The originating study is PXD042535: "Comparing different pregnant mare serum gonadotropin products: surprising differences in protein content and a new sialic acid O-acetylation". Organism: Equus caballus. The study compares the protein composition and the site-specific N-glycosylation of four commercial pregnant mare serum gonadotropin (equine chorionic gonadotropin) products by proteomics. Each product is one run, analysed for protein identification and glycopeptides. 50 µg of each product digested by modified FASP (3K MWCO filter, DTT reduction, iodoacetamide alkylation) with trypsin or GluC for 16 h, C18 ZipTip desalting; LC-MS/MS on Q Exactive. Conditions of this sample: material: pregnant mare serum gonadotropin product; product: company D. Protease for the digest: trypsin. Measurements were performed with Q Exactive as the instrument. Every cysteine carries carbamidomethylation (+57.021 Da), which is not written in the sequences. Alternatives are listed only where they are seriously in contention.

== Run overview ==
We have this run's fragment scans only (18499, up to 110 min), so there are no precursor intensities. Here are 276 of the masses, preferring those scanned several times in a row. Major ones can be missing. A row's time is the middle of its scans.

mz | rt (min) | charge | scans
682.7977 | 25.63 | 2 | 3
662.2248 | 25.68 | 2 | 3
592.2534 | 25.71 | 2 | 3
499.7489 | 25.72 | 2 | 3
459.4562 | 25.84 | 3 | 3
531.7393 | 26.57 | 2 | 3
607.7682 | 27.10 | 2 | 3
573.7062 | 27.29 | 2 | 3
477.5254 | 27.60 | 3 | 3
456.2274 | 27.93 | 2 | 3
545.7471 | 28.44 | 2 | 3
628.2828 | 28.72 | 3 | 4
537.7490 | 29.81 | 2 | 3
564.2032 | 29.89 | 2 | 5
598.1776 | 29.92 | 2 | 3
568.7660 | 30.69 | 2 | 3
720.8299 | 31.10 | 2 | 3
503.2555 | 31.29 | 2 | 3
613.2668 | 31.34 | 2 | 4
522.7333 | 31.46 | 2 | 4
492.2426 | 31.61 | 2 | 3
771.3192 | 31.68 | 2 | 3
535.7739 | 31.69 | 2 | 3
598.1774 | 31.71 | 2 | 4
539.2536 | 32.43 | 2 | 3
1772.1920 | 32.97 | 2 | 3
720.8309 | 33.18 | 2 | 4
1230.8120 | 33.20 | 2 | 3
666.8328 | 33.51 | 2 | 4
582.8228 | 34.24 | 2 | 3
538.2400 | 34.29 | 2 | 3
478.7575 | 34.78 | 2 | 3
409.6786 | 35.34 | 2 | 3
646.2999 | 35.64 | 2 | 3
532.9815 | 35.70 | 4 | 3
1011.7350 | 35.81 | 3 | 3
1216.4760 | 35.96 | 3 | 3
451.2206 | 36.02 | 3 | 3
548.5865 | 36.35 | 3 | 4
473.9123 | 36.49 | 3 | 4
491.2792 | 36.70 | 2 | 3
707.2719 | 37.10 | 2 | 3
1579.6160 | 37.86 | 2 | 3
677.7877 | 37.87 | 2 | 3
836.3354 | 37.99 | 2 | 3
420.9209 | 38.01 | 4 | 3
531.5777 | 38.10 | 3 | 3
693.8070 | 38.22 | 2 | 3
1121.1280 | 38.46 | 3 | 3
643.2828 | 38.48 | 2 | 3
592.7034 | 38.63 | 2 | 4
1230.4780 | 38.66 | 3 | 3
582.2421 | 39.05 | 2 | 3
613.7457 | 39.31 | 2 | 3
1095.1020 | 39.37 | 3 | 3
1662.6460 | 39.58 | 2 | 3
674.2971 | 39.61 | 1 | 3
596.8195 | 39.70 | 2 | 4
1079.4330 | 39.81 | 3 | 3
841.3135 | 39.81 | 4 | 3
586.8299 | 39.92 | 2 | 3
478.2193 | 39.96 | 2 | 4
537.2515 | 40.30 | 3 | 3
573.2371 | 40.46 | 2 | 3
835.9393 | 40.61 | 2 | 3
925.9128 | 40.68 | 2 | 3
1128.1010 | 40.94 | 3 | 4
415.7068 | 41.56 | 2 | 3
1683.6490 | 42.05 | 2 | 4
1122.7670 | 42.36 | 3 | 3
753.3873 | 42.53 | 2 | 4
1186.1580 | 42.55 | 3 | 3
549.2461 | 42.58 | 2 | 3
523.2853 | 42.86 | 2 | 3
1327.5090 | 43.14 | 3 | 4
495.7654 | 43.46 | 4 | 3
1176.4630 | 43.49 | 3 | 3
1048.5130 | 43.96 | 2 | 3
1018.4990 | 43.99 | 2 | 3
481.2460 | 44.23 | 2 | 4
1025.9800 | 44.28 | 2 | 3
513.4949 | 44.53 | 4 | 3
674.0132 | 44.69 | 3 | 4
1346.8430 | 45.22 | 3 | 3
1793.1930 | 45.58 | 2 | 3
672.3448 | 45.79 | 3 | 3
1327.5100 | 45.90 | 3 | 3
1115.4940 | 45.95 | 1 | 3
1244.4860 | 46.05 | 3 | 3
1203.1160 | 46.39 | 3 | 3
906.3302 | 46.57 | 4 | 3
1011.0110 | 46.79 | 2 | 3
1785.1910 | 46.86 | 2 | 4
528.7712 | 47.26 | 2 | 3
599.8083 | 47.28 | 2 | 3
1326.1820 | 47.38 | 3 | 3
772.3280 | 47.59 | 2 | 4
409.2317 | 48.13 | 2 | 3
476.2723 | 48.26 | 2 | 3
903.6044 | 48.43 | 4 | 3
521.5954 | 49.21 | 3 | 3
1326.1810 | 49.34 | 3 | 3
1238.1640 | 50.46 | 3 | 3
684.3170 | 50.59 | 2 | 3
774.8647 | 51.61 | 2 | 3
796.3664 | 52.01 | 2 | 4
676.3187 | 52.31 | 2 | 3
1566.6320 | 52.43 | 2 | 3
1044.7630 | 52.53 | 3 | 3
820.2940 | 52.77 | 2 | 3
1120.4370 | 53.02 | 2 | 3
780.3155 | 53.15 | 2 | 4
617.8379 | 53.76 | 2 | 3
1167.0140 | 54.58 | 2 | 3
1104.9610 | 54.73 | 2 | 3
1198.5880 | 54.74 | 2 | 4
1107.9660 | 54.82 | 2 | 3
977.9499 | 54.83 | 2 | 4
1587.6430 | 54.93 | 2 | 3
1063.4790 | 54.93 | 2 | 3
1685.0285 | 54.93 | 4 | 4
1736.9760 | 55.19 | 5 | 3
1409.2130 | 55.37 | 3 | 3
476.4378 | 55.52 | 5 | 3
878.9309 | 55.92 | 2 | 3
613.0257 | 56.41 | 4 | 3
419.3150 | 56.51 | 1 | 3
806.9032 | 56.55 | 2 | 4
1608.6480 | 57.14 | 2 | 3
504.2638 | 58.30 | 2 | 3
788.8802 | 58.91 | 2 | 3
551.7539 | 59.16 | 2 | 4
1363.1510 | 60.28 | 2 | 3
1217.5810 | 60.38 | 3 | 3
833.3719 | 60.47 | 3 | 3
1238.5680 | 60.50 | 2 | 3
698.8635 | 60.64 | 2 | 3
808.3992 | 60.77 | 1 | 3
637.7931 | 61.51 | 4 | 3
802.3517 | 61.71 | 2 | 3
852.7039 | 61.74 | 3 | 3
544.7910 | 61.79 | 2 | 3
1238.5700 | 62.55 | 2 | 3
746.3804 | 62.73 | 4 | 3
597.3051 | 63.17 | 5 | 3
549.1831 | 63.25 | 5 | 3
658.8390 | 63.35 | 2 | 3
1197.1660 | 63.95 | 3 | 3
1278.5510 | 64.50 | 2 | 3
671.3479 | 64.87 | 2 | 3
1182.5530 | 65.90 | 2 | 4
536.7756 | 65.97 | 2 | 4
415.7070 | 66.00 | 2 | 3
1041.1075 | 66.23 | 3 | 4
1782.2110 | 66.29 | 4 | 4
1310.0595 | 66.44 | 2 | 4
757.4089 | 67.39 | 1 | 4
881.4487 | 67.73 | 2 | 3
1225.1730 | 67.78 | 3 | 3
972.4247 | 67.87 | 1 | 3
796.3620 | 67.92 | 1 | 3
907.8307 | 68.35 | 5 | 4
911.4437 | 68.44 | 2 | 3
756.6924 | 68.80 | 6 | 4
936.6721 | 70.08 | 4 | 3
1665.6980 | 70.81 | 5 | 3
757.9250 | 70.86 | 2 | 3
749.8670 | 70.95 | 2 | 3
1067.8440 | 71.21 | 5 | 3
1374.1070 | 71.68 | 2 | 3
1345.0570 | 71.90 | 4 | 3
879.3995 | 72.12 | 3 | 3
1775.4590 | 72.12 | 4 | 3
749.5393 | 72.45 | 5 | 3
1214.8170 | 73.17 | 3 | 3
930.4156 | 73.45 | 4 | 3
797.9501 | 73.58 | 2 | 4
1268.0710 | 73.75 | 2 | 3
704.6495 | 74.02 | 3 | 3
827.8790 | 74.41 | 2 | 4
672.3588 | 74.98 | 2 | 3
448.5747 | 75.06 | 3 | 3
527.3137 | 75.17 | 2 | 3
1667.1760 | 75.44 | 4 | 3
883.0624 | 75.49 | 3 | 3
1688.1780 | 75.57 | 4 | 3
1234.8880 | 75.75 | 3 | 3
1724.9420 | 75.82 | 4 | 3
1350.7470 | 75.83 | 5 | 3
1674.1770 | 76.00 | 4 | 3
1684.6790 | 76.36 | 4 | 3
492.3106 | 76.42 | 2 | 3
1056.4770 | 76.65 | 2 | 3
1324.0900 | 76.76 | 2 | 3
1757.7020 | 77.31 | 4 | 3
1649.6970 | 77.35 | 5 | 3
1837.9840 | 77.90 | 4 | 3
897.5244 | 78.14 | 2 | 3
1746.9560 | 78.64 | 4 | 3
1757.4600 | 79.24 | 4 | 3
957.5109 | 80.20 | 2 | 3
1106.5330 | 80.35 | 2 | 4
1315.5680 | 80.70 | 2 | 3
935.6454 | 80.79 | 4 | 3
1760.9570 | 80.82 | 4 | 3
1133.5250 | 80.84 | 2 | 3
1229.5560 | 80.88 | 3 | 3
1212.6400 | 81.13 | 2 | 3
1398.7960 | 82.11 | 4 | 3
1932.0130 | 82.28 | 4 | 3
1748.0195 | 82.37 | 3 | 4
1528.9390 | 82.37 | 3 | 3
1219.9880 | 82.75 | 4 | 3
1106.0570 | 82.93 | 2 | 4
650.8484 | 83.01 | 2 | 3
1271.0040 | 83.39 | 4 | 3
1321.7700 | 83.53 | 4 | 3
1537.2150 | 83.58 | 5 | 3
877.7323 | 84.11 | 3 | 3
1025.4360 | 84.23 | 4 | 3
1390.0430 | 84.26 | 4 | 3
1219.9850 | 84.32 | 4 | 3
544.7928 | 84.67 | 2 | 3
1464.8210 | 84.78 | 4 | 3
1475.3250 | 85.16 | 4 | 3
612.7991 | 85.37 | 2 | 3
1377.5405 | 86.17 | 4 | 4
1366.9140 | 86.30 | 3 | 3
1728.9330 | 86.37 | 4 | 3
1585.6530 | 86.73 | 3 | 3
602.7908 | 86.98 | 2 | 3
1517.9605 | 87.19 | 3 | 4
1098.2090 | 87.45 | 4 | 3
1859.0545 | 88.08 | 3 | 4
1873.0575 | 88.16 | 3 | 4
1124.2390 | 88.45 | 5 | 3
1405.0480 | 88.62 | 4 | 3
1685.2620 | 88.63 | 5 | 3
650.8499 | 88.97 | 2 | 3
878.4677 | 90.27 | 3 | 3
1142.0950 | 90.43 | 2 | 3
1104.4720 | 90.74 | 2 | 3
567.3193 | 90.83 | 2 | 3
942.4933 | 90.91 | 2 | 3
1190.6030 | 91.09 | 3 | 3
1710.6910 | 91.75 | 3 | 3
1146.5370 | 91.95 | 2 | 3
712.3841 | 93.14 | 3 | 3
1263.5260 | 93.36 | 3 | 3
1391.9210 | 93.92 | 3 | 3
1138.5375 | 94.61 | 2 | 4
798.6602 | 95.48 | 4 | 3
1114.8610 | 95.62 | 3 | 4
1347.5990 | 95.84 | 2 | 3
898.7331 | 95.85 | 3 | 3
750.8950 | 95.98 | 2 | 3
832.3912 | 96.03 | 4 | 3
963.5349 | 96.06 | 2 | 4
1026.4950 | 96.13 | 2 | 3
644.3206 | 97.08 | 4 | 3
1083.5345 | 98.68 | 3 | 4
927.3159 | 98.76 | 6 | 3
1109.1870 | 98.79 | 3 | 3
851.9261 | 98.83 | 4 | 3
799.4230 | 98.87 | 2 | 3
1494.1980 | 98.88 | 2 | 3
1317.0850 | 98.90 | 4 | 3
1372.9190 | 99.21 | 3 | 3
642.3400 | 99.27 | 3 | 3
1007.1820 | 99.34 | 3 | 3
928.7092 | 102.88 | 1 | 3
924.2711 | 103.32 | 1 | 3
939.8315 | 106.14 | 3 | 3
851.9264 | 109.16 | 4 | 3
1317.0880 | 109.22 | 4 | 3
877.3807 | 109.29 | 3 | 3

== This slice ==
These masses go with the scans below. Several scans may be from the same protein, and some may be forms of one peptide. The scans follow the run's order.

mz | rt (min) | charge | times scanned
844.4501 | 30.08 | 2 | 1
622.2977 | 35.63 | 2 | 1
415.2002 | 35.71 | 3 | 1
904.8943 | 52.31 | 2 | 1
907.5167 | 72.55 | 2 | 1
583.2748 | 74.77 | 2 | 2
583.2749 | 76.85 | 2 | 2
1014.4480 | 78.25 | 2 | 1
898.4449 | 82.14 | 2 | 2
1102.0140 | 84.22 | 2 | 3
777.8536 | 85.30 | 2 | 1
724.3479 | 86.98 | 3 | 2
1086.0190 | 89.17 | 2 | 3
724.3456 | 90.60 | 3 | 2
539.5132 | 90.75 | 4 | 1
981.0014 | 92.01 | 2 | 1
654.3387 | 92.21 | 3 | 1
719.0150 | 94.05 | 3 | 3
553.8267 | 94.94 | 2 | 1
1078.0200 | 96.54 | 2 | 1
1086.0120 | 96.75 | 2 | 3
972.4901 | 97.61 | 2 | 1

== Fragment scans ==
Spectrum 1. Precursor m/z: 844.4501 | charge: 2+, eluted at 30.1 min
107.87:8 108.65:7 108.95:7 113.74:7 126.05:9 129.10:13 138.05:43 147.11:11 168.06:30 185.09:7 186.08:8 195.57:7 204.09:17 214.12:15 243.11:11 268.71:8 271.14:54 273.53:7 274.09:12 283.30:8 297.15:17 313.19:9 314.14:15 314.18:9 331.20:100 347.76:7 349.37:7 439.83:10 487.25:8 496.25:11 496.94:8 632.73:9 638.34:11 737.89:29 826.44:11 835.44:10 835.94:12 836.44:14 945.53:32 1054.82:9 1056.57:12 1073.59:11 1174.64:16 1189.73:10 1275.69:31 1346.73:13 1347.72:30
Proposed peptide: VNGAATTQGVQTTKPSK
Posterior probability: 0.99
Source protein: Immmunoglobulin lambda light chain variable region (IGL, A0A0A1E458)
Explained peaks:
mz,ion
147.11,y1
331.20,y3
945.53,y9
1073.59,y10
1174.64,y11
1275.69,y12
638.34,y12++
1346.73,y13
737.89,y15++
214.12,b2
271.14,b3
129.10,y1-H2O
313.19,y3-H2O
1056.57,y10-NH3
496.25,b6-H2O
835.44,precursor-H2O++
185.09,PS internal
243.11,NGA internal
314.14,NGAA internal
835.94,precursor-H2O++ isotope
836.44,precursor-H2O++ 2nd isotope

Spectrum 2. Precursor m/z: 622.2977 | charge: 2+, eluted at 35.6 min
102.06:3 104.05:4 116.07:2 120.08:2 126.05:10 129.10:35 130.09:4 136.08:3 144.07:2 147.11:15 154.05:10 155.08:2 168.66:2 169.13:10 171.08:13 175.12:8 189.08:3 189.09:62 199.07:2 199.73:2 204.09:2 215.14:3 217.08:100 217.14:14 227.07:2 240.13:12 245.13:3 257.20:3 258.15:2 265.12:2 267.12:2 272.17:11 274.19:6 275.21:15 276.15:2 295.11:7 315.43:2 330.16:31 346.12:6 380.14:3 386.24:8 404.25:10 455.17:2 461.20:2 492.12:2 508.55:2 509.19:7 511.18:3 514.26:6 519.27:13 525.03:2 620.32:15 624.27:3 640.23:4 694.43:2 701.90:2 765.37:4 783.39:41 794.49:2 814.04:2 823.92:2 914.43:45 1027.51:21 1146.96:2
Proposed peptide: SEIMYTDEKK
Posterior probability: 0.99
Source protein: a variant or close relative of Lipocalin/cytosolic fatty-acid binding domain-containing protein (LOC100050100, A0A9L0RPN5)
Explained peaks:
mz,ion
147.11,y1
275.21,y2
404.25,y3
519.27,y4
620.32,y5
783.39,y6
914.43,y7
1027.51,y8
514.26,y8++
217.08,b2
330.16,b3
461.20,b4
624.27,b5
129.10,y1-H2O
130.09,y1-NH3
257.20,y2-H2O
386.24,y3-H2O
765.37,y6-H2O
199.07,b2-H2O
189.09,a2
217.14,IM-CO internal
240.13,EK-H2O internal
245.13,IM internal
258.15,EK internal
265.12,YT internal
267.12,MY-CO internal
295.11,MY internal
346.12,TDE internal
380.14,YTD internal
509.19,YTDE internal
511.18,MYTD internal
102.06,Imm-E
104.05,Imm-M
136.08,Imm-Y

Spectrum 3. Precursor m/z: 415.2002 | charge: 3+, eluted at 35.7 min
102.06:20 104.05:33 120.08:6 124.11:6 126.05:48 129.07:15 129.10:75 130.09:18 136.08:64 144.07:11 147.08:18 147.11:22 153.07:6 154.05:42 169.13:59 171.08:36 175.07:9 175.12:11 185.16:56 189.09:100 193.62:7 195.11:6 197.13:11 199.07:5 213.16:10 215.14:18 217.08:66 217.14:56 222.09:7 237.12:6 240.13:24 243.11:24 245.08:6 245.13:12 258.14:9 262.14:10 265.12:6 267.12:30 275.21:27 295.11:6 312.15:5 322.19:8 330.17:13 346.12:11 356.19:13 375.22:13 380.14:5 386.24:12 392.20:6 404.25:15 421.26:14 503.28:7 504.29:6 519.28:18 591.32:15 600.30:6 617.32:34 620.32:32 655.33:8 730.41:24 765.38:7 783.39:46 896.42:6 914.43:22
Same neutral mass as scan 2, at another charge and at about the same time. The peaks in common include that scan's b3, y1, y2, y3, y4, y5, y6 and y7.
Proposed peptide: SEIMYTDEKK
Posterior probability: 0.99
Source protein: a variant or close relative of Lipocalin/cytosolic fatty-acid binding domain-containing protein (LOC100050100, A0A9L0RPN5)
Explained peaks:
mz,ion
147.11,y1
275.21,y2
404.25,y3
519.28,y4
620.32,y5
783.39,y6
392.20,y6++
914.43,y7
217.08,b2
330.17,b3
129.10,y1-H2O
130.09,y1-NH3
386.24,y3-H2O
193.62,y3-H2O++
765.38,y6-H2O
896.42,y7-H2O
199.07,b2-H2O
312.15,b3-H2O
189.09,a2
346.12,TDE internal
380.14,YTD internal
102.06,Imm-E
104.05,Imm-M
136.08,Imm-Y

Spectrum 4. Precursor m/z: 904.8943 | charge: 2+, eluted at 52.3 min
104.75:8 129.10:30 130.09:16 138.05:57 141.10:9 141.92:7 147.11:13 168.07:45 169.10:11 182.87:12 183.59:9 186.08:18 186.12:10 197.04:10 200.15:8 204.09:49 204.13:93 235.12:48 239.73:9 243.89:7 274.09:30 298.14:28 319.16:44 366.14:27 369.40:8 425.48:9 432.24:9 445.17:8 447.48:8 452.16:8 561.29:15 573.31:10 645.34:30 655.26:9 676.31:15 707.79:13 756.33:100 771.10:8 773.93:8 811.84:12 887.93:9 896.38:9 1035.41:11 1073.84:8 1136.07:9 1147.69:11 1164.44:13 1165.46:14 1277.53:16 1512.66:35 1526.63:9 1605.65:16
Proposed peptide: APEPHLEEDDDELDGK
Posterior probability: 0.99
Source protein: Rho GDP dissociation inhibitor beta (ARHGDIB, A0A9L0TM36)
Explained peaks:
mz,ion
147.11,y1
204.13,y2
319.16,y3
432.24,y4
561.29,y5
676.31,y6
1035.41,y9
1164.44,y10
1277.53,y11
707.79,y12++
756.33,y13++
169.10,b2
298.14,b3
645.34,b6
1605.65,b14
129.10,y1-H2O
130.09,y1-NH3
186.12,y2-H2O
445.17,y8-NH3++
811.84,y14-H2O++
141.10,a2
896.38,precursor-NH3++
235.12,PH internal

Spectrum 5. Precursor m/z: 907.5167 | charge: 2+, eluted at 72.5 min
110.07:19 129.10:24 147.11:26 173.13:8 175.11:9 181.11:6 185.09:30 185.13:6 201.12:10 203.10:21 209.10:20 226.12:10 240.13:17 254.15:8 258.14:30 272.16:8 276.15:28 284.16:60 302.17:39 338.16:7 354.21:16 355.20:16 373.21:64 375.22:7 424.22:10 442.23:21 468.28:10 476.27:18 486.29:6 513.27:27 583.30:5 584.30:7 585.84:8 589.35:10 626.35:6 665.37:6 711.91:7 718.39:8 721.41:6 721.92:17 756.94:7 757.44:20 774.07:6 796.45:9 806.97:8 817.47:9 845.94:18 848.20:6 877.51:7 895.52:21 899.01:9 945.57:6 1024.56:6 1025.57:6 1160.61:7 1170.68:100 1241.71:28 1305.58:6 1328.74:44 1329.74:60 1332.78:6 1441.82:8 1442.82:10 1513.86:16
Proposed peptide: TTVALSAPQKVELTVEK
Posterior probability: 0.99
Source protein: GM2 activator protein (GM2A, Q3S4D6)
Explained peaks:
mz,ion
147.11,y1
276.15,y2
375.22,y3
476.27,y4
589.35,y5
718.39,y6
817.47,y7
945.57,y8
1170.68,y10
585.84,y10++
1241.71,y11
1328.74,y12
1441.82,y13
721.41,y13++
756.94,y14++
203.10,b2
302.17,b3
373.21,b4
486.29,b5
129.10,y1-H2O
258.14,y2-H2O
185.09,b2-H2O
284.16,b3-H2O
355.20,b4-H2O
468.28,b5-H2O
626.35,b7-H2O
175.11,a2
899.01,precursor-NH3++
173.13,TV-CO internal
185.13,AL internal
201.12,TV internal
226.12,PQ internal
254.15,TVA-H2O internal
272.16,TVA internal
354.21,PQK internal
1329.74,y12 isotope
1442.82,y13 isotope

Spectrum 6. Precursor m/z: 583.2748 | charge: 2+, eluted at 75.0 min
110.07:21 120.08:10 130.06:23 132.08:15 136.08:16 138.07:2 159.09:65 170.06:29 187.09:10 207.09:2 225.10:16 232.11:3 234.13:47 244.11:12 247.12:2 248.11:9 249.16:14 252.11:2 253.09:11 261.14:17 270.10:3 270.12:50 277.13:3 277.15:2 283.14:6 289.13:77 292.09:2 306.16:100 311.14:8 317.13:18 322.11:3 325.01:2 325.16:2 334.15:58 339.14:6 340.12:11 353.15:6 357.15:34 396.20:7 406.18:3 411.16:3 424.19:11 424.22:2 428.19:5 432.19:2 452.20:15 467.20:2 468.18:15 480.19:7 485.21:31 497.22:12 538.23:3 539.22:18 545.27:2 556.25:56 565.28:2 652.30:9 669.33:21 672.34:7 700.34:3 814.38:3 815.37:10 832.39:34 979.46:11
Proposed peptide: WFYIAGASHN
Posterior probability: 0.99
Source protein: Lipocalin/cytosolic fatty-acid binding domain-containing protein (LOC100050100, A0A9L0RPN5)
Explained peaks:
mz,ion
270.12,y2
357.15,y3
428.19,y4
485.21,y5
556.25,y6
669.33,y7
832.39,y8
979.46,y9
334.15,b2
497.22,b3
252.11,y2-H2O
253.09,y2-NH3
339.14,y3-H2O
340.12,y3-NH3
411.16,y4-NH3
467.20,y5-H2O
468.18,y5-NH3
538.23,y6-H2O
539.22,y6-NH3
652.30,y7-NH3
814.38,y8-H2O
815.37,y8-NH3
306.16,a2
207.09,SH-H2O internal
225.10,SH internal
249.16,YI-CO internal
277.15,YI internal
283.14,FY-CO internal
311.14,FY internal
353.15,GASH internal
424.22,FYI internal
110.07,Imm-H
120.08,Imm-F
136.08,Imm-Y
159.09,Imm-W

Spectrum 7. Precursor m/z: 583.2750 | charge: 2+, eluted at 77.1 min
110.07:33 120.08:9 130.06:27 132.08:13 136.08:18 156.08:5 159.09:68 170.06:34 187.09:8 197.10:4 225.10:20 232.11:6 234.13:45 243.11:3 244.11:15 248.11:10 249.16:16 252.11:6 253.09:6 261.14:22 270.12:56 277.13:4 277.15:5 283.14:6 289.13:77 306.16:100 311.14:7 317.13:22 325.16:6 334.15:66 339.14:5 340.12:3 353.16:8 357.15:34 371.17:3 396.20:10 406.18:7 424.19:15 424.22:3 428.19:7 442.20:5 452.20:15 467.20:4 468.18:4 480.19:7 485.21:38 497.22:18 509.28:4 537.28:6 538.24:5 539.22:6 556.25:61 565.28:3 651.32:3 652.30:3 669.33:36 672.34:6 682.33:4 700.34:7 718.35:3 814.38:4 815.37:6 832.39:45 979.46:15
Same precursor as scan 6, but 2 min later. Recurring here: that scan's y2, y3, y4, y5, y6, y7, y8 and y9.
Proposed peptide: WFYIAGASHN
Posterior probability: 0.99
Source protein: Lipocalin/cytosolic fatty-acid binding domain-containing protein (LOC100050100, A0A9L0RPN5)
Explained peaks:
mz,ion
270.12,y2
357.15,y3
428.19,y4
485.21,y5
243.11,y5++
556.25,y6
669.33,y7
832.39,y8
979.46,y9
334.15,b2
497.22,b3
252.11,y2-H2O
253.09,y2-NH3
339.14,y3-H2O
340.12,y3-NH3
467.20,y5-H2O
468.18,y5-NH3
538.24,y6-H2O
539.22,y6-NH3
651.32,y7-H2O
652.30,y7-NH3
814.38,y8-H2O
815.37,y8-NH3
306.16,a2
197.10,SH-CO internal
225.10,SH internal
249.16,YI-CO internal
277.15,YI internal
283.14,FY-CO internal
311.14,FY internal
353.16,GASH internal
424.22,FYI internal
110.07,Imm-H
120.08,Imm-F
136.08,Imm-Y
159.09,Imm-W

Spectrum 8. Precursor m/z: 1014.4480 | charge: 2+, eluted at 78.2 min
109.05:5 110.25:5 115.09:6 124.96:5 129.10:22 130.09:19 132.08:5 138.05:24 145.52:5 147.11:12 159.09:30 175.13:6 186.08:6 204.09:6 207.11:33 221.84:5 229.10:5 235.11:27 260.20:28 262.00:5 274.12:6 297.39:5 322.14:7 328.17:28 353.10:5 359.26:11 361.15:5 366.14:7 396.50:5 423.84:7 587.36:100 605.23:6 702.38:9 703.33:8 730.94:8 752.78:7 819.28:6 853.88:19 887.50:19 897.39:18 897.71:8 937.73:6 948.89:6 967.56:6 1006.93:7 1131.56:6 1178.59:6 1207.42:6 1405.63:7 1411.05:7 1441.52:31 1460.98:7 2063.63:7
Proposed peptide: SFSWDNCDEGKDPMVLK
Posterior probability: 0.99
Source protein: GM2 activator protein (GM2A, Q3S4D6)
Explained peaks:
mz,ion
147.11,y1
260.20,y2
359.26,y3
587.36,y5
702.38,y6
887.50,y8
1131.56,y10
1405.63,y12
703.33,y12++
853.88,y14++
897.39,y15++
235.11,b2
322.14,b3
1441.52,b12
129.10,y1-H2O
130.09,y1-NH3
605.23,b5-H2O
207.11,a2
229.10,PM internal
274.12,SW internal
328.17,PMV internal
159.09,Imm-W

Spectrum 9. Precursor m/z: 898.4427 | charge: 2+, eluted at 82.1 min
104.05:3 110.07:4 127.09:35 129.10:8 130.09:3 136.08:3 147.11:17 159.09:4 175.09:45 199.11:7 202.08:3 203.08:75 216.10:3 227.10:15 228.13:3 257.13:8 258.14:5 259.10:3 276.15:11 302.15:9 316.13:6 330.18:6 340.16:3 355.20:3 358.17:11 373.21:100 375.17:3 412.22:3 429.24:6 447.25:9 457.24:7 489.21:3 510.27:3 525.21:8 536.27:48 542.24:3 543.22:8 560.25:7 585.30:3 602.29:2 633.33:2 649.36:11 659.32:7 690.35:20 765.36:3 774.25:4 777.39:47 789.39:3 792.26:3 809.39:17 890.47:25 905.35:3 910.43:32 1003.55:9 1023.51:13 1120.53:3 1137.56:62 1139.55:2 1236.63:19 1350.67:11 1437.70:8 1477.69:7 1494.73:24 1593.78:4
Proposed peptide: AMVGSNVNLTCIYPEK
Posterior probability: 0.99
Source protein: ICOS ligand (ICOSLG, A0A9L0TUF8)
Explained peaks:
mz,ion
147.11,y1
276.15,y2
373.21,y3
536.27,y4
649.36,y5
809.39,y6
910.43,y7
1023.51,y8
1137.56,y9
1236.63,y10
1350.67,y11
1437.70,y12
1494.73,y13
1593.78,y14
203.08,b2
302.15,b3
560.25,b6
659.32,b7
129.10,y1-H2O
130.09,y1-NH3
258.14,y2-H2O
355.20,y3-H2O
1120.53,y9-NH3
1477.69,y13-NH3
542.24,b6-H2O
543.22,b6-NH3
175.09,a2
199.11,PE-CO internal
202.08,SN internal
227.10,PE internal
228.13,NL internal
259.10,GSN internal
358.17,VGSN internal
375.17,LTC internal
489.21,NLTC internal
104.05,Imm-M
136.08,Imm-Y

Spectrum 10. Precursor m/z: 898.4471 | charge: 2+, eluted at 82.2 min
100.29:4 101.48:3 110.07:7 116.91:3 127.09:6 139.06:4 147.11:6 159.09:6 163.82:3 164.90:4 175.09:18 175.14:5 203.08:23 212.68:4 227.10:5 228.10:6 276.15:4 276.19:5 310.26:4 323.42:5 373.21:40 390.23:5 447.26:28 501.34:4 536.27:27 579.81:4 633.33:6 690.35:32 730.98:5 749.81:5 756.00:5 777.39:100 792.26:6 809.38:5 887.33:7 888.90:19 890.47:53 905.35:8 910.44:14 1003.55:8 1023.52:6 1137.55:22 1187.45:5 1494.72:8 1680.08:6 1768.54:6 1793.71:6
The same precursor as scan 9 and at about the same time. Shared peaks include that scan's y2, y3, y4, y6, y7, y8, y9 and y13.
Proposed peptide: AMVGSNVNLTCIYPEK
Posterior probability: 0.90
Source protein: ICOS ligand (ICOSLG, A0A9L0TUF8)
Explained peaks:
mz,ion
147.11,y1
276.15,y2
373.21,y3
536.27,y4
809.38,y6
910.44,y7
1023.52,y8
1137.55,y9
1494.72,y13
203.08,b2
175.09,a2

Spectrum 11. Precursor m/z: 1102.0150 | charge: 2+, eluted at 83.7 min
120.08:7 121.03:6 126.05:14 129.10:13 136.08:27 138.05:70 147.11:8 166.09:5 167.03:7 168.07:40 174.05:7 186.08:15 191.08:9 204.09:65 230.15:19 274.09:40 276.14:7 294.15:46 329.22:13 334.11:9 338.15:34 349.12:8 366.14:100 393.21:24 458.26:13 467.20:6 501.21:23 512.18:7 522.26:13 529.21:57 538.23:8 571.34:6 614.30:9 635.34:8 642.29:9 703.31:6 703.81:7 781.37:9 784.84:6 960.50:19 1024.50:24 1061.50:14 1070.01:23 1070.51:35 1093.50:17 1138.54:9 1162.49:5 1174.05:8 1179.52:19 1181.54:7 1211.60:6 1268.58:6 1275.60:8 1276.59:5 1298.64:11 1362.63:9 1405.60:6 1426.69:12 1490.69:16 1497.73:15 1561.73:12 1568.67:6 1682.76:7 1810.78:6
Proposed peptide: W(+31.99)FYIAGASHNPEYLEVM(+15.99)K
Posterior probability: 0.90
Source protein: Lipocalin/cytosolic fatty-acid binding domain-containing protein (LOC100050100, A0A9L0RPN5)
Explained peaks:
mz,ion
147.11,y1
294.15,y2
393.21,y3
522.26,y4
635.34,y5
1024.50,y8
1138.54,y9
1275.60,y10
1362.63,y11
1490.69,y13
1561.73,y14
781.37,y14++
366.14,b2
529.21,b3
642.29,b4
1179.52,b10
1405.60,b12
703.31,b12++
1568.67,b13
784.84,b13++
129.10,y1-H2O
230.15,y2-CH4SO
276.14,y2-H2O
329.22,y3-CH4SO
458.26,y4-CH4SO
571.34,y5-CH4SO
960.50,y8-CH4SO
1211.60,y10-CH4SO
1298.64,y11-CH4SO
1426.69,y13-CH4SO
1497.73,y14-CH4SO
1162.49,b10-NH3
191.08,a1
338.15,a2
501.21,a3
614.30,a4
1070.01,precursor-CH4SO++
1093.50,precursor-NH3++
120.08,Imm-F
136.08,Imm-Y
703.81,b12++ isotope
1070.51,precursor-CH4SO++ isotope

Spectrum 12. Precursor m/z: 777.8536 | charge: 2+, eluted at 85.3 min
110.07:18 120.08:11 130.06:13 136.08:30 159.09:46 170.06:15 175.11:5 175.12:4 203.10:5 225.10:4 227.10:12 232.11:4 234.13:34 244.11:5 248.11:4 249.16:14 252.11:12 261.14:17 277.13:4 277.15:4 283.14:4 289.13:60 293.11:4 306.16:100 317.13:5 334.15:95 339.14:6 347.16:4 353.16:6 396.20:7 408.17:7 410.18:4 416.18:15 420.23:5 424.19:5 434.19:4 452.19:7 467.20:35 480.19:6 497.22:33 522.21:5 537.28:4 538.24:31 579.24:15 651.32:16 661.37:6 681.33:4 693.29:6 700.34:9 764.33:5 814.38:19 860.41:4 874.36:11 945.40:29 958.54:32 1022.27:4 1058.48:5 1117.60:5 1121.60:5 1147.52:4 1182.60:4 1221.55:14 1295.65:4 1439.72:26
Compared with scan 7, the neutral mass is about 389.16 Da heavier. The peaks in common include that scan's b2 and b3. Shifted by that mass: scan 7's y5 to 874.36 (y8 here), y6 to 945.40 (y9 here), y7 to 1058.48 (y10 here), y8 to 1221.55 (y11 here).
Proposed peptide: WFYIAGASHNPEY
Posterior probability: 0.99
Source protein: Lipocalin/cytosolic fatty-acid binding domain-containing protein (LOC100050100, A0A9L0RPN5)
Explained peaks:
mz,ion
408.17,y3
522.21,y4
874.36,y8
945.40,y9
1058.48,y10
1221.55,y11
334.15,b2
497.22,b3
681.33,b5
1147.52,b10
293.11,y2-H2O
306.16,a2
225.10,SH internal
227.10,PE internal
249.16,YI-CO internal
252.11,HN internal
277.15,YI internal
339.14,SHN internal
353.16,GASH internal
410.18,ASHN internal
110.07,Imm-H
120.08,Imm-F
136.08,Imm-Y
159.09,Imm-W

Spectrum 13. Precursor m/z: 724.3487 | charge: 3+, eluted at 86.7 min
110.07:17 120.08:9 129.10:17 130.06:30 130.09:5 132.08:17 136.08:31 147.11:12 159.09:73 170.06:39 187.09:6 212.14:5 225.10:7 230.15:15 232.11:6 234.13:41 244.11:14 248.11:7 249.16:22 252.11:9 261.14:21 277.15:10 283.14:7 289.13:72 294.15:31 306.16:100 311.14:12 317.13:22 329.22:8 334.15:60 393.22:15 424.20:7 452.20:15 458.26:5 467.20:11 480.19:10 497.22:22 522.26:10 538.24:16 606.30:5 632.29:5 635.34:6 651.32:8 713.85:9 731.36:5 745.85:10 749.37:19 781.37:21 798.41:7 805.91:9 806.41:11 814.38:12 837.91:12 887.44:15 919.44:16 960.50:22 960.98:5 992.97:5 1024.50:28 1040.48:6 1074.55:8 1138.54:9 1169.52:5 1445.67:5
Compared with scan 11, this peptide measures about 31.99 Da lighter. The peaks in common include that scan's y1, y2, y3, y4, y5, y8, y9 and y14++. Shifted by that mass: that scan's b2 to 334.15, b3 to 497.22.
Proposed peptide: WFYIAGASHNPEYLEVM(+15.99)K
Posterior probability: 0.99
Source protein: Lipocalin/cytosolic fatty-acid binding domain-containing protein (LOC100050100, A0A9L0RPN5)
Explained peaks:
mz,ion
147.11,y1
294.15,y2
393.22,y3
522.26,y4
635.34,y5
798.41,y6
1024.50,y8
1138.54,y9
745.85,y13++
781.37,y14++
837.91,y15++
919.44,y16++
992.97,y17++
334.15,b2
497.22,b3
129.10,y1-H2O
130.09,y1-NH3
230.15,y2-CH4SO
329.22,y3-CH4SO
458.26,y4-CH4SO
960.50,y8-CH4SO
1074.55,y9-CH4SO
713.85,y13-CH4SO++
749.37,y14-CH4SO++
805.91,y15-CH4SO++
887.44,y16-CH4SO++
960.98,y17-CH4SO++
306.16,a2
225.10,SH internal
249.16,YI-CO internal
252.11,HN internal
277.15,YI internal
283.14,FY-CO internal
311.14,FY internal
632.29,PEYLE internal
731.36,PEYLEV internal
110.07,Imm-H
120.08,Imm-F
136.08,Imm-Y
159.09,Imm-W
806.41,y15-CH4SO++ isotope

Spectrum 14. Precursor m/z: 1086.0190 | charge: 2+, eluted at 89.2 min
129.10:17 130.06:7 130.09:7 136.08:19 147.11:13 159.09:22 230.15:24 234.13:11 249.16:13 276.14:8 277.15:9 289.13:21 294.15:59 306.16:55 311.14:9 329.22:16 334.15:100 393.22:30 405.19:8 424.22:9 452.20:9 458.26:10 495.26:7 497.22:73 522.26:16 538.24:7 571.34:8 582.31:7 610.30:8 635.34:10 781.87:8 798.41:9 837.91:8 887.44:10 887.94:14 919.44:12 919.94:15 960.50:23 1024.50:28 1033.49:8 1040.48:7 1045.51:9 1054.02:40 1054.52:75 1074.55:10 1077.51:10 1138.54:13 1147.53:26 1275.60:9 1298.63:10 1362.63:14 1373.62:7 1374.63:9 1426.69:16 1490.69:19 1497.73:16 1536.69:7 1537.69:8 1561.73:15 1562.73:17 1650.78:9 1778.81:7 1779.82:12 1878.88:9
The same neutral mass as scan 13, at another charge, but 2 min later. Shared peaks include scan 13's y3, y4, y5, y6, y8, y9, y15++ and y16++.
Proposed peptide: WFYIAGASHNPEYLEVM(+15.99)K
Posterior probability: 0.99
Source protein: Lipocalin/cytosolic fatty-acid binding domain-containing protein (LOC100050100, A0A9L0RPN5)
Explained peaks:
mz,ion
147.11,y1
294.15,y2
393.22,y3
522.26,y4
635.34,y5
798.41,y6
1024.50,y8
1138.54,y9
1275.60,y10
1362.63,y11
1490.69,y13
1561.73,y14
837.91,y15++
919.44,y16++
334.15,b2
497.22,b3
610.30,b4
1033.49,b9
1147.53,b10
1373.62,b12
1536.69,b13
1778.81,b15
129.10,y1-H2O
130.09,y1-NH3
230.15,y2-CH4SO
276.14,y2-H2O
329.22,y3-CH4SO
458.26,y4-CH4SO
571.34,y5-CH4SO
960.50,y8-CH4SO
1074.55,y9-CH4SO
1298.63,y11-CH4SO
1426.69,y13-CH4SO
1497.73,y14-CH4SO
887.44,y16-CH4SO++
306.16,a2
582.31,a4
1054.02,precursor-CH4SO++
1077.51,precursor-NH3++
249.16,YI-CO internal
277.15,YI internal
311.14,FY internal
424.22,FYI internal
495.26,FYIA internal
136.08,Imm-Y
159.09,Imm-W
887.94,y16-CH4SO++ isotope
919.94,y16++ isotope
1054.52,precursor-CH4SO++ isotope
1374.63,b12 isotope
1537.69,b13 isotope
1562.73,y14 isotope
1779.82,b15 isotope

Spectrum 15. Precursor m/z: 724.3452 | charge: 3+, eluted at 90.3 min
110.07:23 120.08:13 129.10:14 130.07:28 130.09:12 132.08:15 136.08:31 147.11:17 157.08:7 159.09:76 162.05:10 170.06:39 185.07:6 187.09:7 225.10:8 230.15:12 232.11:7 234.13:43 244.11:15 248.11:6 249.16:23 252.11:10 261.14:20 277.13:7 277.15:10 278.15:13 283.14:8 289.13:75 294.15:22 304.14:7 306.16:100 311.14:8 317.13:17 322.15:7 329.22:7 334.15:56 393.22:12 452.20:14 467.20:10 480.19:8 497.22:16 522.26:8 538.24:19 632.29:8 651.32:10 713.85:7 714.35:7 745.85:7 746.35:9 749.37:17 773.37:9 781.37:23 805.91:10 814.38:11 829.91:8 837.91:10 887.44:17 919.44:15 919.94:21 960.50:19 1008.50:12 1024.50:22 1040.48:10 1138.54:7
Same neutral mass as scan 14, at another charge. The peaks in common include scan 14's y1, y2, y3, y4, y8, y9, y15++ and y16++.
Proposed peptide: WFYIAGASHNPEYLEVM(+15.99)K
Posterior probability: 0.99
Source protein: Lipocalin/cytosolic fatty-acid binding domain-containing protein (LOC100050100, A0A9L0RPN5)
Explained peaks:
mz,ion
147.11,y1
294.15,y2
393.22,y3
522.26,y4
1024.50,y8
1138.54,y9
745.85,y13++
781.37,y14++
837.91,y15++
919.44,y16++
334.15,b2
497.22,b3
129.10,y1-H2O
130.09,y1-NH3
230.15,y2-CH4SO
329.22,y3-CH4SO
960.50,y8-CH4SO
713.85,y13-CH4SO++
749.37,y14-CH4SO++
805.91,y15-CH4SO++
887.44,y16-CH4SO++
306.16,a2
225.10,SH internal
249.16,YI-CO internal
252.11,HN internal
277.15,YI internal
283.14,FY-CO internal
311.14,FY internal
632.29,PEYLE internal
110.07,Imm-H
120.08,Imm-F
136.08,Imm-Y
159.09,Imm-W
714.35,y13-CH4SO++ isotope
746.35,y13++ isotope
919.94,y16++ isotope

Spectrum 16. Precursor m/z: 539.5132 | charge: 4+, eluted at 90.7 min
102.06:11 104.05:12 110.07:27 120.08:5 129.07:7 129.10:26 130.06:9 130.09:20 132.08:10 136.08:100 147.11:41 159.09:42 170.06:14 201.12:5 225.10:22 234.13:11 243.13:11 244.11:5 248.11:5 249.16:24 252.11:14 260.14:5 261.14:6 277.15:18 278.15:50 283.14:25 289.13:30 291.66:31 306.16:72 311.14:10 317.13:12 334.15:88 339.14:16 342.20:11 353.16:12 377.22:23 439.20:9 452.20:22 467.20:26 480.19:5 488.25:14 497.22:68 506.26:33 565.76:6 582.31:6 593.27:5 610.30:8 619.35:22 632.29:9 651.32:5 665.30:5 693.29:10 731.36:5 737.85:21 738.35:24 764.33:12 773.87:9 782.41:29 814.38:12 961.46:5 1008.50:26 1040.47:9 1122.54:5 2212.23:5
Relative to scan 15, the neutral mass is about 15.99 Da lighter. Recurring here: that scan's b2, b3 and y1. Moved by the same mass: that scan's y2 to 278.15, y3 to 377.22, y4 to 506.26, y8 to 1008.50, y9 to 1122.54.
Proposed peptide: WFYIAGASHNPEYLEVMK
Posterior probability: 0.99
Source protein: Lipocalin/cytosolic fatty-acid binding domain-containing protein (LOC100050100, A0A9L0RPN5)
Explained peaks:
mz,ion
147.11,y1
278.15,y2
377.22,y3
506.26,y4
619.35,y5
782.41,y6
1008.50,y8
1122.54,y9
737.85,y13++
334.15,b2
497.22,b3
610.30,b4
738.35,b6
129.10,y1-H2O
130.09,y1-NH3
260.14,y2-H2O
488.25,y4-H2O
665.30,y11-NH3++
565.76,b10-NH3++
306.16,a2
582.31,a4
129.07,AG internal
225.10,SH internal
243.13,LE internal
249.16,YI-CO internal
252.11,HN internal
277.15,YI internal
283.14,FY-CO internal
311.14,FY internal
339.14,SHN internal
342.20,LEV internal
353.16,GASH internal
632.29,PEYLE internal
731.36,PEYLEV internal
102.06,Imm-E
104.05,Imm-M
110.07,Imm-H
120.08,Imm-F
136.08,Imm-Y
159.09,Imm-W

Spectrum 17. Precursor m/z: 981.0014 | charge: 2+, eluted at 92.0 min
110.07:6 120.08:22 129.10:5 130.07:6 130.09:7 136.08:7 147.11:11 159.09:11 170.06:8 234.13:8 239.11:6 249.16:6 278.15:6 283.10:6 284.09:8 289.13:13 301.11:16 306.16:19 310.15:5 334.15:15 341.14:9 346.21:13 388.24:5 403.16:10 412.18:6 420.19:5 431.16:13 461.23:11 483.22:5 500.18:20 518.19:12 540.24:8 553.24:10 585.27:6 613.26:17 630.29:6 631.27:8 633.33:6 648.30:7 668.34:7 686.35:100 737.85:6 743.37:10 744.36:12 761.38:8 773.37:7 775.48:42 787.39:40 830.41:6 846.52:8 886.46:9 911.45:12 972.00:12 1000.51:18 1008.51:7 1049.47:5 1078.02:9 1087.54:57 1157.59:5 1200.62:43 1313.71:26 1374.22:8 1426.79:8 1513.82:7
Proposed peptide: QGDFSLLLSNVTPQDAQK
Posterior probability: 0.99
Source protein: ICOS ligand (ICOSLG, A0A9L0TUF8)
Explained peaks:
mz,ion
147.11,y1
346.21,y3
461.23,y4
686.35,y6
787.39,y7
886.46,y8
1000.51,y9
1087.54,y10
1200.62,y11
1313.71,y12
1426.79,y13
1513.82,y14
301.11,b3
648.30,b6
761.38,b7
129.10,y1-H2O
130.09,y1-NH3
668.34,y6-H2O
283.10,b3-H2O
284.09,b3-NH3
431.16,b4-NH3
518.19,b5-NH3
630.29,b6-H2O
631.27,b6-NH3
743.37,b7-H2O
744.36,b7-NH3
1157.59,b11-NH3
972.00,precursor-H2O++
341.14,PQD internal
412.18,PQDA internal
540.24,PQDAQ internal
120.08,Imm-F

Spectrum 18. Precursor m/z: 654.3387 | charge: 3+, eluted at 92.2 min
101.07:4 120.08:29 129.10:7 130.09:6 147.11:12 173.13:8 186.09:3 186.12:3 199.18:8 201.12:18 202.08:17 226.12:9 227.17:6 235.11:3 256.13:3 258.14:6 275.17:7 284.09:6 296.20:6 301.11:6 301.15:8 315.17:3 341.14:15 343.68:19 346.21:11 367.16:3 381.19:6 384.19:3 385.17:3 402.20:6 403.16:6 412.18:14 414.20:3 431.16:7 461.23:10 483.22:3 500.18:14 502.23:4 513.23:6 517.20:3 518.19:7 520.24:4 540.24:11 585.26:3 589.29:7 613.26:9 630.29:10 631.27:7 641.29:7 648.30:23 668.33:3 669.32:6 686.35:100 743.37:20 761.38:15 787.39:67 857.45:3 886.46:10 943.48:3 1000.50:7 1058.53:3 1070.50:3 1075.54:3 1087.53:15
The same neutral mass as scan 17, in a different charge state and at about the same time. The peaks in common include scan 17's y1, y3, y4, y6, y7, y8, y9 and y10.
Proposed peptide: QGDFSLLLSNVTPQDAQK
Posterior probability: 0.99
Source protein: ICOS ligand (ICOSLG, A0A9L0TUF8)
Explained peaks:
mz,ion
147.11,y1
275.17,y2
346.21,y3
461.23,y4
589.29,y5
686.35,y6
343.68,y6++
787.39,y7
886.46,y8
1000.50,y9
1087.53,y10
186.09,b2
301.11,b3
648.30,b6
761.38,b7
1075.54,b10
129.10,y1-H2O
130.09,y1-NH3
258.14,y2-NH3
668.33,y6-H2O
669.32,y6-NH3
1070.50,y10-NH3
284.09,b3-NH3
431.16,b4-NH3
517.20,b5-H2O
518.19,b5-NH3
630.29,b6-H2O
631.27,b6-NH3
743.37,b7-H2O
943.48,b9-H2O
101.07,a1
173.13,SL-CO internal
199.18,LL-CO internal
201.12,SL internal
202.08,SN internal
226.12,PQ internal
227.17,LL internal
235.11,FS internal
301.15,SNV internal
315.17,LSN internal
341.14,PQD internal
402.20,SNVT internal
412.18,PQDA internal
540.24,PQDAQ internal
120.08,Imm-F

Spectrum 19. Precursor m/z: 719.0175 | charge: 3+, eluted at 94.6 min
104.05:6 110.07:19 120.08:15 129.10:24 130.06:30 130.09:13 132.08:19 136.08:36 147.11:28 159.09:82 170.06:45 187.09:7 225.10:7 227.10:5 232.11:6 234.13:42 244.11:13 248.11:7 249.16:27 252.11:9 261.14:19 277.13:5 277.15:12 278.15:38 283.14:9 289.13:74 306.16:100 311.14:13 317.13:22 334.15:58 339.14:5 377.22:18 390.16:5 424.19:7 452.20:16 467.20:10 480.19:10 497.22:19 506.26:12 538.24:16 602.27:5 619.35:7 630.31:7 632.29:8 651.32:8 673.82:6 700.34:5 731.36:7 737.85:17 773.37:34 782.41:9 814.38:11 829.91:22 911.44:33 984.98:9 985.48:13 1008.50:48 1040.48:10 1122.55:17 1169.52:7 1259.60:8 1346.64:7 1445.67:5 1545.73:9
Same neutral mass as scan 16, in a different charge state, but 4 min later. The peaks in common include scan 16's y2, y3, y4, y5, y6, y8, y9 and y13++.
Proposed peptide: WFYIAGASHNPEYLEVMK
Posterior probability: 0.99
Source protein: Lipocalin/cytosolic fatty-acid binding domain-containing protein (LOC100050100, A0A9L0RPN5)
Explained peaks:
mz,ion
147.11,y1
278.15,y2
377.22,y3
506.26,y4
619.35,y5
782.41,y6
911.44,y7
1008.50,y8
1122.55,y9
1259.60,y10
630.31,y10++
1346.64,y11
673.82,y11++
737.85,y13++
1545.73,y14
773.37,y14++
829.91,y15++
984.98,y17++
334.15,b2
497.22,b3
129.10,y1-H2O
130.09,y1-NH3
700.34,y12-H2O++
306.16,a2
225.10,SH internal
227.10,PE internal
249.16,YI-CO internal
252.11,HN internal
277.15,YI internal
283.14,FY-CO internal
311.14,FY internal
339.14,SHN internal
390.16,PEY internal
632.29,PEYLE internal
731.36,PEYLEV internal
104.05,Imm-M
110.07,Imm-H
120.08,Imm-F
136.08,Imm-Y
159.09,Imm-W
985.48,y17++ isotope

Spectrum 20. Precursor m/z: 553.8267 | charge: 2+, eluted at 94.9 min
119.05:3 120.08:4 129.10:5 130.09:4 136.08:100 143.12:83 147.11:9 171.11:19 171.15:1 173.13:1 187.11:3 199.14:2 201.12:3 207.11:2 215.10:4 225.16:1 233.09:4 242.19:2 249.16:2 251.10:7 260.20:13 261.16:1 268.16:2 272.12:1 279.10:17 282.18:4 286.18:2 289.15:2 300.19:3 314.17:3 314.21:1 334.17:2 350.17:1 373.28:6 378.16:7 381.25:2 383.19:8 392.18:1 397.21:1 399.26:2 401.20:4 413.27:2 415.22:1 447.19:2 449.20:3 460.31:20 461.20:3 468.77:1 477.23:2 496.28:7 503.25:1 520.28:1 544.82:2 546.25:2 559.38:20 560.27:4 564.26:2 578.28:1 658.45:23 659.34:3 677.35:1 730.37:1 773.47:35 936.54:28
Proposed peptide: GLYDVVSILK
Posterior probability: 0.99
Source protein: ICOS ligand (ICOSLG, A0A9L0TUF8)
Explained peaks:
mz,ion
147.11,y1
260.20,y2
373.28,y3
460.31,y4
559.38,y5
658.45,y6
773.47,y7
936.54,y8
468.77,y8++
171.11,b2
334.17,b3
449.20,b4
129.10,y1-H2O
130.09,y1-NH3
242.19,y2-H2O
143.12,a2
544.82,precursor-H2O++
171.15,VV-CO internal
173.13,SI-CO internal
187.11,VS internal
199.14,VV internal
201.12,SI internal
215.10,DV internal
251.10,YD-CO internal
268.16,VVS-H2O internal
279.10,YD internal
282.18,VSI-H2O internal
286.18,VVS internal
300.19,VSI internal
314.17,DVV internal
314.21,SIL internal
378.16,YDV internal
392.18,LYD internal
399.26,VVSI internal
401.20,DVVS internal
413.27,VSIL internal
477.23,YDVV internal
136.08,Imm-Y

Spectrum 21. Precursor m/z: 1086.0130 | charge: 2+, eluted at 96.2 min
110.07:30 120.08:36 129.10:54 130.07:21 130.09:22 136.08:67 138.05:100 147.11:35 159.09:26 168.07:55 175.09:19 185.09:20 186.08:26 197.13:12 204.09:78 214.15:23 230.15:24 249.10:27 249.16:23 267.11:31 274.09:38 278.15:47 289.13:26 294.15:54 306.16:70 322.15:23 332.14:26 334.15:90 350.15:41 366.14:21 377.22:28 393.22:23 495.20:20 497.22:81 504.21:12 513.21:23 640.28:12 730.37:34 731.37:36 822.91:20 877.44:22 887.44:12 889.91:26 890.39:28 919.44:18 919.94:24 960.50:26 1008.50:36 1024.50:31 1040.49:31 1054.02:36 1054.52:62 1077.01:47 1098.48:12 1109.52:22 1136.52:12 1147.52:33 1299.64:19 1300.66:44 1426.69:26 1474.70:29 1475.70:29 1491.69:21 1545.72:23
Same neutral mass as scan 15, in a different charge state, but 6 min later. The peaks in common include that scan's b2, b3, y1, y2, y3, y8 and y16++.
Proposed peptide: WFYIAGASHNPEYLEVM(+15.99)K
Posterior probability: 0.85
Source protein: Lipocalin/cytosolic fatty-acid binding domain-containing protein (LOC100050100, A0A9L0RPN5)
Explained peaks:
mz,ion
147.11,y1
294.15,y2
393.22,y3
1024.50,y8
919.44,y16++
334.15,b2
497.22,b3
1147.52,b10
889.91,b15++
129.10,y1-H2O
130.09,y1-NH3
230.15,y2-CH4SO
960.50,y8-CH4SO
1426.69,y13-CH4SO
887.44,y16-CH4SO++
306.16,a2
1054.02,precursor-CH4SO++
1077.01,precursor-H2O++
504.21,NPEY internal
110.07,Imm-H
120.08,Imm-F
136.08,Imm-Y
159.09,Imm-W
919.94,y16++ isotope
1054.52,precursor-CH4SO++ isotope

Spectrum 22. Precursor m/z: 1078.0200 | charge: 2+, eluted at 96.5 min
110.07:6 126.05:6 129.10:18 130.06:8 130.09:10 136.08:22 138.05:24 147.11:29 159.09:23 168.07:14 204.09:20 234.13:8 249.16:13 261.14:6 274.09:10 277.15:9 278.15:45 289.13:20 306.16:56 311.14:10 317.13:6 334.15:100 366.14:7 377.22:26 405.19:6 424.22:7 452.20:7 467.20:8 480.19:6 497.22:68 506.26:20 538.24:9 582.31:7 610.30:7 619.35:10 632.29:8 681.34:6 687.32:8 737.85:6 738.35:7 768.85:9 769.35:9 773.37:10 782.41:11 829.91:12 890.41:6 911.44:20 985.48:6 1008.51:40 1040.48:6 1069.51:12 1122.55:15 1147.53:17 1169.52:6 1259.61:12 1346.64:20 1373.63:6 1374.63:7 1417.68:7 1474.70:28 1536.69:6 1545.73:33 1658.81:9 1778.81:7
The same neutral mass as scan 16, in a different charge state, but 6 min later. Recurring here: that scan's y2, y3, y4, y5, y6, y8, y9 and y13++.
Proposed peptide: WFYIAGASHNPEYLEVMK
Posterior probability: 0.99
Source protein: Lipocalin/cytosolic fatty-acid binding domain-containing protein (LOC100050100, A0A9L0RPN5)
Explained peaks:
mz,ion
147.11,y1
278.15,y2
377.22,y3
506.26,y4
619.35,y5
782.41,y6
911.44,y7
1008.51,y8
1122.55,y9
1259.61,y10
1346.64,y11
1417.68,y12
1474.70,y13
737.85,y13++
1545.73,y14
773.37,y14++
1658.81,y15
829.91,y15++
334.15,b2
497.22,b3
610.30,b4
681.34,b5
738.35,b6
1147.53,b10
1373.63,b12
687.32,b12++
1536.69,b13
768.85,b13++
1778.81,b15
129.10,y1-H2O
130.09,y1-NH3
306.16,a2
582.31,a4
1069.51,precursor-NH3++
249.16,YI-CO internal
277.15,YI internal
311.14,FY internal
424.22,FYI internal
632.29,PEYLE internal
110.07,Imm-H
136.08,Imm-Y
159.09,Imm-W
769.35,b13++ isotope
1374.63,b12 isotope

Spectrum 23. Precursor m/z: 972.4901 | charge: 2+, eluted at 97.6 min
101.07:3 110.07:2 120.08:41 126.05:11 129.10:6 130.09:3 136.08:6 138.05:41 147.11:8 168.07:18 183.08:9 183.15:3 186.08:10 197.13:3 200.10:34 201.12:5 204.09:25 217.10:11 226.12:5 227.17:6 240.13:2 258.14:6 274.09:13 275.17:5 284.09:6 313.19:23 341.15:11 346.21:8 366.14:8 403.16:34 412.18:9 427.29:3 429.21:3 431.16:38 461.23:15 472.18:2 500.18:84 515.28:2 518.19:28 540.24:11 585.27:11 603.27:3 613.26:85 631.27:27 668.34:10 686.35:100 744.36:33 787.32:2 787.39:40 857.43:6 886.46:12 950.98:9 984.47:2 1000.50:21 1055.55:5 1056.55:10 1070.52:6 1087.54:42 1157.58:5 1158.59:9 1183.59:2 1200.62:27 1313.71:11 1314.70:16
Compared with scan 17, this peptide measures about 17.02 Da lighter. The peaks in common include scan 17's y4, y6, y7, y8, y9, y10, y11 and y12. Moved by the same mass: that scan's b3 to 284.09, b6 to 631.27, b7 to 744.36.
Proposed peptide: (-17.03)-QGDFSLLLSNVTPQDAQK
Posterior probability: 0.99
Source protein: ICOS ligand (ICOSLG, A0A9L0TUF8)
Explained peaks:
mz,ion
147.11,y1
275.17,y2
346.21,y3
461.23,y4
686.35,y6
787.39,y7
886.46,y8
1000.50,y9
1087.54,y10
1200.62,y11
1313.71,y12
284.09,b3
431.16,b4
518.19,b5
631.27,b6
744.36,b7
857.43,b8
1157.58,b11
129.10,y1-H2O
130.09,y1-NH3
258.14,y2-NH3
668.34,y6-H2O
1070.52,y10-NH3
1183.59,y11-NH3
500.18,b5-H2O
613.26,b6-H2O
403.16,a4
603.27,a6
200.10,AQ internal
201.12,SL internal
226.12,PQ internal
227.17,LL internal
341.15,PQD internal
412.18,PQDA internal
427.29,SLLL internal
540.24,PQDAQ internal
101.07,Imm-Q
120.08,Imm-F
1314.70,y12 isotope

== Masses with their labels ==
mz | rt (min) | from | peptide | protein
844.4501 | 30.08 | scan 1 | VNGAATTQGVQTTKPSK | IGL
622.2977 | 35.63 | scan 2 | SEIMYTDEKK | a variant or close relative of Lipocalin/cytosolic fatty-acid binding domain-containing protein (A0A9L0RPN5)
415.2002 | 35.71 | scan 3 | SEIMYTDEKK | a variant or close relative of Lipocalin/cytosolic fatty-acid binding domain-containing protein (A0A9L0RPN5)
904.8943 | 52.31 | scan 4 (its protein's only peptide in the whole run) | APEPHLEEDDDELDGK | ARHGDIB (rests on one peptide)
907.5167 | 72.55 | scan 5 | TTVALSAPQKVELTVEK | GM2A
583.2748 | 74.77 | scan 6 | WFYIAGASHN | Lipocalin/cytosolic fatty-acid binding domain-containing protein (A0A9L0RPN5)
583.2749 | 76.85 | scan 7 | WFYIAGASHN | Lipocalin/cytosolic fatty-acid binding domain-containing protein (A0A9L0RPN5)
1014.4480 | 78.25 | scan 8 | SFSWDNCDEGKDPMVLK | GM2A
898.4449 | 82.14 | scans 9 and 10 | AMVGSNVNLTCIYPEK | ICOSLG
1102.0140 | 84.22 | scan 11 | W(+31.99)FYIAGASHNPEYLEVM(+15.99)K | Lipocalin/cytosolic fatty-acid binding domain-containing protein (A0A9L0RPN5)
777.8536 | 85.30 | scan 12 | WFYIAGASHNPEY | Lipocalin/cytosolic fatty-acid binding domain-containing protein (A0A9L0RPN5)
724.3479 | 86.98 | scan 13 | WFYIAGASHNPEYLEVM(+15.99)K | Lipocalin/cytosolic fatty-acid binding domain-containing protein (A0A9L0RPN5)
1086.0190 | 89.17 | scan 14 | WFYIAGASHNPEYLEVM(+15.99)K | Lipocalin/cytosolic fatty-acid binding domain-containing protein (A0A9L0RPN5)
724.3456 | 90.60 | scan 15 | WFYIAGASHNPEYLEVM(+15.99)K | Lipocalin/cytosolic fatty-acid binding domain-containing protein (A0A9L0RPN5)
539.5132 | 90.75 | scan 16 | WFYIAGASHNPEYLEVMK | Lipocalin/cytosolic fatty-acid binding domain-containing protein (A0A9L0RPN5)
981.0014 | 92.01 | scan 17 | QGDFSLLLSNVTPQDAQK | ICOSLG
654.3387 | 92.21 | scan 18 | QGDFSLLLSNVTPQDAQK | ICOSLG
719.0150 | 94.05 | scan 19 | WFYIAGASHNPEYLEVMK | Lipocalin/cytosolic fatty-acid binding domain-containing protein (A0A9L0RPN5)
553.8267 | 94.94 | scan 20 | GLYDVVSILK | ICOSLG
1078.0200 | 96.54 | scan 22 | WFYIAGASHNPEYLEVMK | Lipocalin/cytosolic fatty-acid binding domain-containing protein (A0A9L0RPN5)
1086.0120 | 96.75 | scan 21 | WFYIAGASHNPEYLEVM(+15.99)K | Lipocalin/cytosolic fatty-acid binding domain-containing protein (A0A9L0RPN5)
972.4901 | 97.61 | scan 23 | (-17.03)-QGDFSLLLSNVTPQDAQK | ICOSLG

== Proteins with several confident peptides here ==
- Scans 2, 3, 6, 7, 11, 12, 13, 14, 15, 16, 19, 21 and 22: 4 peptides of Lipocalin/cytosolic fatty-acid binding domain-containing protein (LOC100050100, A0A9L0RPN5) or of its close relatives.
- Scans 5 and 8: 2 peptides of GM2 activator protein (GM2A, Q3S4D6). These scans cover residues 33-49 and 72-88 of its 193 residues.
- Scans 9, 10, 17, 18, 20 and 23: 3 peptides of ICOS ligand (ICOSLG, A0A9L0TUF8). These scans cover residues 27-42, 96-113 and 199-208 of its 379 residues.